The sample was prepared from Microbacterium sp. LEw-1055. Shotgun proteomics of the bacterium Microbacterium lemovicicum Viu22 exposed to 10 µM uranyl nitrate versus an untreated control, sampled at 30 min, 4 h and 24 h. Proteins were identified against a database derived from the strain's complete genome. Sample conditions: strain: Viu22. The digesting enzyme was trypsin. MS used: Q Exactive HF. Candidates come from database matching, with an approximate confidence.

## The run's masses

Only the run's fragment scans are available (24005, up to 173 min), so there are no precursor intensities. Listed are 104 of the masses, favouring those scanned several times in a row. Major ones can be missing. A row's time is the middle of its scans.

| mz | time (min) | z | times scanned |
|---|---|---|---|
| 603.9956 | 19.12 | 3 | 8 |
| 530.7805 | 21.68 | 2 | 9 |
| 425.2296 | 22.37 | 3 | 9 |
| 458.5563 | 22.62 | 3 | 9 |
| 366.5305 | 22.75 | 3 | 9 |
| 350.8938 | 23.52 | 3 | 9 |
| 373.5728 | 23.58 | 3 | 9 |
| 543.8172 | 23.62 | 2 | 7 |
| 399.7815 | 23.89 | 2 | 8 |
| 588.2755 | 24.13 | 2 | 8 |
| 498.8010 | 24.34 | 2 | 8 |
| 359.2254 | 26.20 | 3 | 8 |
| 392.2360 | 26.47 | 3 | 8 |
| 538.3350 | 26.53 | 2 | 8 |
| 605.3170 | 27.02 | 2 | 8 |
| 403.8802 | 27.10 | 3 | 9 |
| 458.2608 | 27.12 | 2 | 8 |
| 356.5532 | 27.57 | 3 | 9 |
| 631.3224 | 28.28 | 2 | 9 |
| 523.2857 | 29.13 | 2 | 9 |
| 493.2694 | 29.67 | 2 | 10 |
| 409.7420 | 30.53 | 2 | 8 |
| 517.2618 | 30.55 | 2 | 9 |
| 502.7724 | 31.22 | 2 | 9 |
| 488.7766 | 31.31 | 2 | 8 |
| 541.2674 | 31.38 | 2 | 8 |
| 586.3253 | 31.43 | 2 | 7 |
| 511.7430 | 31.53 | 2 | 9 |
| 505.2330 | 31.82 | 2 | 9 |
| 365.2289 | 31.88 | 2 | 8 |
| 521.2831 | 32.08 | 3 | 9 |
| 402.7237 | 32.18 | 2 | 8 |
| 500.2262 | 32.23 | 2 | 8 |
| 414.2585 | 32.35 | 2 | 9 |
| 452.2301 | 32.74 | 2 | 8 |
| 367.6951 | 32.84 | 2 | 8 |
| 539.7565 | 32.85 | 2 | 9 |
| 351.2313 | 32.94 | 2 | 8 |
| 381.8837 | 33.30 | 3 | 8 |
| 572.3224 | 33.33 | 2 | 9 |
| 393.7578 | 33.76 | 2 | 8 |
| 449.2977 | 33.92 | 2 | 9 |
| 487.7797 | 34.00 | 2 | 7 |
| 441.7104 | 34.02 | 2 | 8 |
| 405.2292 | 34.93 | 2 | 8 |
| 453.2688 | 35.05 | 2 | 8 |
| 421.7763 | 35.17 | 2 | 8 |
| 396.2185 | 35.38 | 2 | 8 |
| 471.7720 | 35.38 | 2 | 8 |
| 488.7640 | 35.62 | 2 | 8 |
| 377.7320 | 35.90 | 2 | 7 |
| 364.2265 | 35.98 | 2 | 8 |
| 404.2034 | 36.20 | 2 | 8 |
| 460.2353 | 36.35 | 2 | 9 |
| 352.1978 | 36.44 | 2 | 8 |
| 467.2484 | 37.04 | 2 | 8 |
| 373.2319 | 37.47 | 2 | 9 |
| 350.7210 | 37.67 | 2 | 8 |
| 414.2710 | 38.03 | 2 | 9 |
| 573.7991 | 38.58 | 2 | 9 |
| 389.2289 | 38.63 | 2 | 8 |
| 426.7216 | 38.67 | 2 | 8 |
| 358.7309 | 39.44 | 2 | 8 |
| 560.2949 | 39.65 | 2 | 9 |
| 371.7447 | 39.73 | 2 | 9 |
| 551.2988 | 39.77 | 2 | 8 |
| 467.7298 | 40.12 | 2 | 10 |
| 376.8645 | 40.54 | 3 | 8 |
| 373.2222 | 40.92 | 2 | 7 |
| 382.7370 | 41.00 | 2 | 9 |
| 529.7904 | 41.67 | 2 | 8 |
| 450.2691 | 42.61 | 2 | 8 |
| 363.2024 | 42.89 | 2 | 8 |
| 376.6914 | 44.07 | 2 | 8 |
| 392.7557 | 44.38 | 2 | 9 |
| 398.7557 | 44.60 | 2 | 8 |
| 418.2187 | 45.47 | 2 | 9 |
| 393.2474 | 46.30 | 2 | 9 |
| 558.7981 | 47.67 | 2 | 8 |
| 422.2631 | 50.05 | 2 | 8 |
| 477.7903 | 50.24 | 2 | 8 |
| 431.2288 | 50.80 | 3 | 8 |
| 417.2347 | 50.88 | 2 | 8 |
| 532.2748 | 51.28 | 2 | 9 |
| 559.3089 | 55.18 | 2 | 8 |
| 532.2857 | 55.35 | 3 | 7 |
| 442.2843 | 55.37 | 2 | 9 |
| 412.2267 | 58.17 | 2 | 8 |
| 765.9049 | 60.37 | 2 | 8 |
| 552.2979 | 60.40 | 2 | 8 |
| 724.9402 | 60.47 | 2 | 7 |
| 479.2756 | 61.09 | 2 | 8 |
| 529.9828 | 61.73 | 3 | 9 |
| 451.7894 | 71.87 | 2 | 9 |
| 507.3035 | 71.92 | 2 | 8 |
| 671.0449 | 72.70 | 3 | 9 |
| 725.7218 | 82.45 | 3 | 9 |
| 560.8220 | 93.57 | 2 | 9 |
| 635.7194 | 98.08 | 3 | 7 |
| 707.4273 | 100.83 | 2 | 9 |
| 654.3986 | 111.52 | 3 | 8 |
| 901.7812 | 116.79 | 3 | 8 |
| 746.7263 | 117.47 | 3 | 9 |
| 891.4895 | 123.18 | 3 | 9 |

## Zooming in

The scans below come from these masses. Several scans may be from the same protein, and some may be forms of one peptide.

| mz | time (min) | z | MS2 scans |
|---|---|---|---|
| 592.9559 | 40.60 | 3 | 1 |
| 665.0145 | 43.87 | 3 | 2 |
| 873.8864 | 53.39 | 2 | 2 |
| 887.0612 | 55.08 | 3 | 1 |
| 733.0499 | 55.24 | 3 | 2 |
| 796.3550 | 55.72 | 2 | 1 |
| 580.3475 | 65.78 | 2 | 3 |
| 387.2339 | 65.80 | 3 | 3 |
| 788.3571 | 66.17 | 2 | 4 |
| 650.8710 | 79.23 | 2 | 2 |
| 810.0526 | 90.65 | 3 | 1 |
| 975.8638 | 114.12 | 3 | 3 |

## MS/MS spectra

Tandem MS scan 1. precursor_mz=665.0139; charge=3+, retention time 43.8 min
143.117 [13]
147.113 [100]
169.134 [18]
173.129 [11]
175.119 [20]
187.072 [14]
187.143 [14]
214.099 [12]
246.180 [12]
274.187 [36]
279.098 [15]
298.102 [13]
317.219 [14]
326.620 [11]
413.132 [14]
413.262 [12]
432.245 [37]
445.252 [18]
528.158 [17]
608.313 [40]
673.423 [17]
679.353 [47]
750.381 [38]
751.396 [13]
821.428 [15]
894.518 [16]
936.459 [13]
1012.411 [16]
Possible peptides:
1. KRQPVLGDYDAAAYAQAR - high, 99%
Fragment assignments:
mz,ion
175.119,y1
445.252,y4
608.313,y5
679.353,y6
821.428,y8
936.459,y9
413.262,b3
894.518,b8

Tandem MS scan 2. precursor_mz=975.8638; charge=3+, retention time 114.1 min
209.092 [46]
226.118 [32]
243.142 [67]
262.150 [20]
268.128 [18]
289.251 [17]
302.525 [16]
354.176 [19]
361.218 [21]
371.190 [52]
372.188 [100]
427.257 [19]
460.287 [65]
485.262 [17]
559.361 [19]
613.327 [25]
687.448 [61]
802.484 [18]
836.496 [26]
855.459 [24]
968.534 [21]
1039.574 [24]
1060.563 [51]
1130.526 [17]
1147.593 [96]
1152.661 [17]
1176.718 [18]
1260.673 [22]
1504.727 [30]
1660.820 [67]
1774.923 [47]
Possible peptides:
1. NKELQEIIAILGVDELSEEDKVVVSR - high, 99%
Fragment assignments:
mz,ion
262.150,y2
361.218,y3
460.287,y4
559.361,y5
687.448,y6
802.484,y7
1060.563,y9
1147.593,y10
1260.673,y11
1504.727,y13
1660.820,y15
243.142,b2
372.188,b3
613.327,b5
855.459,b7
968.534,b8
1039.574,b9
1152.661,b10
226.118,b2-17
354.176,b3-18
371.190,internal ELQ
427.257,internal EIIA

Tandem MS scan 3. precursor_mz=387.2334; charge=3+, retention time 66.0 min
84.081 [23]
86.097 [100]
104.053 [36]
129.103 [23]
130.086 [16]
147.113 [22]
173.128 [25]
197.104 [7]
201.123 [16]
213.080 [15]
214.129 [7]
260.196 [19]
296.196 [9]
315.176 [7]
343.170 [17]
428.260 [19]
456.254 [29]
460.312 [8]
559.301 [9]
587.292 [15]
Possible peptides:
1. GREIMLSLLK - high, 99%
Fragment assignments:
mz,ion
147.113,y1
260.196,y2
460.312,y4
214.129,b2
343.170,b3
456.254,b4
587.292,b5
129.103,y1-18
130.086,y1-17
197.104,b2-17
315.176,a3
428.260,a4
559.301,a5
173.128,internal LS-28
201.123,internal LS
84.081,immonium K-17
86.097,immonium L/I
104.053,immonium M

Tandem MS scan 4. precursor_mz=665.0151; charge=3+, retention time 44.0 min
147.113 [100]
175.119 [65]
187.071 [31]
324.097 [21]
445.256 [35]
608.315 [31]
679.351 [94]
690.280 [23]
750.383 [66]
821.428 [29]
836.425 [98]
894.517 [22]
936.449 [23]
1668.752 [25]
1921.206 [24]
Same precursor as scan 1 and at about the same time. The peaks in common include scan 1's b8, y1, y4, y5, y6, y8 and y9.
Possible peptides:
1. KRQPVLGDYDAAAYAQAR - fairly high, 90%
Fragment assignments:
mz,ion
175.119,y1
445.256,y4
608.315,y5
679.351,y6
750.383,y7
821.428,y8
936.449,y9
894.517,b8
187.071,internal DA

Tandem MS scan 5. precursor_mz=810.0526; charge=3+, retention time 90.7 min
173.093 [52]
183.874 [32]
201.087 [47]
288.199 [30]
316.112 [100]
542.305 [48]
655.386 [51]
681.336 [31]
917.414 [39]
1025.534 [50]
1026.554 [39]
Possible peptides:
1. AEDMEPFEGLHFPASDIPAQAR - low, 60%
Fragment assignments:
mz,ion
542.305,y5
655.386,y6
1025.534,y10
201.087,b2
316.112,b3
173.093,a2
681.336,internal PFEGLH

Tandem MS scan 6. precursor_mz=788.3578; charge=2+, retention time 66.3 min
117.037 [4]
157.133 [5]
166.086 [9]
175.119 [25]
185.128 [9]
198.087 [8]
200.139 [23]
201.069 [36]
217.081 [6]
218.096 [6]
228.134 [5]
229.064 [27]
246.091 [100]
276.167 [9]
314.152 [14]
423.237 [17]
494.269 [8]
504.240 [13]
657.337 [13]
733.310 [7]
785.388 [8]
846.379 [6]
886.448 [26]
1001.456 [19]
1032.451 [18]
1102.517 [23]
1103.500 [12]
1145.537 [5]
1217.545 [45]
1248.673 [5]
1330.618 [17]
Possible peptides:
1. MNIDTDTQYAFTR - high, 99%
Fragment assignments:
mz,ion
175.119,y1
276.167,y2
423.237,y3
494.269,y4
657.337,y5
785.388,y6
886.448,y7
1001.456,y8
1102.517,y9
1217.545,y10
1330.618,y11
246.091,b2
229.064,b2-17
218.096,a2
200.139,internal NI-28
217.081,internal DT
228.134,internal NI

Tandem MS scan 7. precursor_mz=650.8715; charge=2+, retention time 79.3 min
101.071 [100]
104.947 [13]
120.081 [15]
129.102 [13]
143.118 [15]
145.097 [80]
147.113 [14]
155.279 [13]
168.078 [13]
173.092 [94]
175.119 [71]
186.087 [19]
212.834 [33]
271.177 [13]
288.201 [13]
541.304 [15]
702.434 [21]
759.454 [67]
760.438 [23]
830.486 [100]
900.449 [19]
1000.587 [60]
Possible peptides:
1. TAQGIAGPLFLGR - high, 99%
Fragment assignments:
mz,ion
175.119,y1
702.434,y6
759.454,y7
830.486,y8
1000.587,y10
173.092,b2
145.097,a2
186.087,internal QG
101.071,immonium Q
120.081,immonium F

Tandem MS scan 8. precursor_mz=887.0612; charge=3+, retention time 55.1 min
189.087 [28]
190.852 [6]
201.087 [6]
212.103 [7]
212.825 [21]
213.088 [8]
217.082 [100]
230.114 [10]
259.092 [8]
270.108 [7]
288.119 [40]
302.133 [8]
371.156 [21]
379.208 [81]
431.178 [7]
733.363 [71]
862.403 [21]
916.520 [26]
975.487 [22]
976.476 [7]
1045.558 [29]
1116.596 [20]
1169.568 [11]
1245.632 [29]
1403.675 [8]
Possible peptides:
1. TDATQEQTDEHSFGHLEPAADGFR - fairly high, 90%
Fragment assignments:
mz,ion
379.208,y3
733.363,y7
862.403,y8
975.487,y9
1169.568,y11
1403.675,y13
217.082,b2
288.119,b3
270.108,b3-18
371.156,b4-18
189.087,a2
212.103,internal TQ-18
230.114,internal TQ
Probable second peptide in the scan: TAEEVEAEGTTGALVAAR, 2+, precursor 887.94. Ions: b3 302.133, b4 431.178, y10 916.520, y11 1045.558, y12 1116.596

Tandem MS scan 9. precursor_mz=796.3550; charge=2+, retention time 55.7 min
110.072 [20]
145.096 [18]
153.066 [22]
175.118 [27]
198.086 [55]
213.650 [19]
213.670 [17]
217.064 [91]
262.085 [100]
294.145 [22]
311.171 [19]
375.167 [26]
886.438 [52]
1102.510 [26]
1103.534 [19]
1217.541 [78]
Compared with scan 6, this peptide measures about 15.99 Da heavier. Recurring here: that scan's y1, y7, y9 and y10. Shifted by that mass: that scan's b2 to 262.085.
Possible peptides:
1. M(+15.99)NIDTDTQYAFTR - fairly high, 90%
Fragment assignments:
mz,ion
175.118,y1
886.438,y7
1102.510,y9
1217.541,y10
262.085,b2
375.167,b3
198.086,b2-64
311.171,b3-64

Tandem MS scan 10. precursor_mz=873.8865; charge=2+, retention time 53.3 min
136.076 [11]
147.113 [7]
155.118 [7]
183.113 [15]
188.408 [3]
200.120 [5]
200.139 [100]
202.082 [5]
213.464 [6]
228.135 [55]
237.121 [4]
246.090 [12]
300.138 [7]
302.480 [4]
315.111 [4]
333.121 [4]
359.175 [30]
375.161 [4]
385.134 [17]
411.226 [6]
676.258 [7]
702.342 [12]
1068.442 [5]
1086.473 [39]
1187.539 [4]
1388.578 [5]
Possible peptides:
1. NLMNSTPDGDYQTYK - high, 99%
Fragment assignments:
mz,ion
147.113,y1
411.226,y3
702.342,y5
1086.473,y9
1187.539,y10
1388.578,y12
228.135,b2
359.175,b3
200.139,a2
202.082,internal NS
246.090,internal MN
315.111,internal MNS-18
333.121,internal MNS
385.134,internal PDGD
676.258,internal PDGDYQ
136.076,immonium Y

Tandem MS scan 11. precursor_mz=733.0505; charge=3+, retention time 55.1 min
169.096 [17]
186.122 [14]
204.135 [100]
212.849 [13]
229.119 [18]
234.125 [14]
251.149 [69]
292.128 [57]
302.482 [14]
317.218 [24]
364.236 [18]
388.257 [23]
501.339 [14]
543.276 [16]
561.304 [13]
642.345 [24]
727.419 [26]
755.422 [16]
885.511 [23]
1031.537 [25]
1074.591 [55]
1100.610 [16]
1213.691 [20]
Possible peptides:
1. VEKGEVIADGPATENGELALGK - fairly high, 90%
Fragment assignments:
mz,ion
204.135,y2
317.218,y3
388.257,y4
501.339,y5
1031.537,y10
229.119,b2
543.276,b5
642.345,b6
755.422,b7
186.122,y2-18
169.096,internal PA

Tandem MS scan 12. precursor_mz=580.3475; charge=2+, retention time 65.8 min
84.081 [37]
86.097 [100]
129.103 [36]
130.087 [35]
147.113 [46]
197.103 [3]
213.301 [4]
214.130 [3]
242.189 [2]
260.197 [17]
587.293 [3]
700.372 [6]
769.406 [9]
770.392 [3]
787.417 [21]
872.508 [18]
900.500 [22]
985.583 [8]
Same neutral mass as scan 3, in a different charge state and at about the same time. Recurring here: that scan's b2, b5, y1 and y2.
Possible peptides:
1. GREIMLSLLK - high, 99%
Fragment assignments:
mz,ion
147.113,y1
260.197,y2
214.130,b2
587.293,b5
700.372,b6
787.417,b7
900.500,b8
129.103,y1-18
130.087,y1-17
197.103,b2-17
769.406,b7-18
770.392,b7-17
872.508,a8
84.081,immonium K-17
86.097,immonium L/I

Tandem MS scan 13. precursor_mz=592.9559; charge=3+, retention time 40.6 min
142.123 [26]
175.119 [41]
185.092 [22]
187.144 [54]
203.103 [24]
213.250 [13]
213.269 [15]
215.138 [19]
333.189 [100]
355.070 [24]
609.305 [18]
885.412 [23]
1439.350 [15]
Possible peptides:
1. ITTEDPSQGFRPDTGR - fairly high, 90%
Fragment assignments:
mz,ion
175.119,y1
333.189,y3
609.305,y11^2+
215.138,b2
187.144,a2
185.092,internal PS
203.103,internal TT

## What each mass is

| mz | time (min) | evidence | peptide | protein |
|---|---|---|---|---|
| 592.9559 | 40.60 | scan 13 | ITTEDPSQGFRPDTGR | - |
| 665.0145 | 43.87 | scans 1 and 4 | KRQPVLGDYDAAAYAQAR | - |
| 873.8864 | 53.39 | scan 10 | NLMNSTPDGDYQTYK | a variant or close relative of aceE |
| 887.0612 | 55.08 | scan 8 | TDATQEQTDEHSFGHLEPAADGFR | - |
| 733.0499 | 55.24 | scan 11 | VEKGEVIADGPATENGELALGK | - |
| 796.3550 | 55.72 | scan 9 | M(+15.99)NIDTDTQYAFTR | Fructose-bisphosphate aldolase (A0A2T7VZ65) |
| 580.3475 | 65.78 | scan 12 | GREIMLSLLK | aceE |
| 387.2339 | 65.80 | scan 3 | GREIMLSLLK | aceE |
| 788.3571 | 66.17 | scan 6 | MNIDTDTQYAFTR | Fructose-bisphosphate aldolase (A0A2T7VZ65) |
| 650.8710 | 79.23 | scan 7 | TAQGIAGPLFLGR | - |
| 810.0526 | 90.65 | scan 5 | AEDMEPFEGLHFPASDIPAQAR (uncertain) | - |
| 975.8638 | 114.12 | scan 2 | NKELQEIIAILGVDELSEEDKVVVSR | - |

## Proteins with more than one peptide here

- Scans 3, 10 and 12: 2 peptides of Pyruvate dehydrogenase (Acetyl-transferring), homodimeric type (aceE, A0ACD4BAR4, Microbacterium maritypicum) or of its close relatives.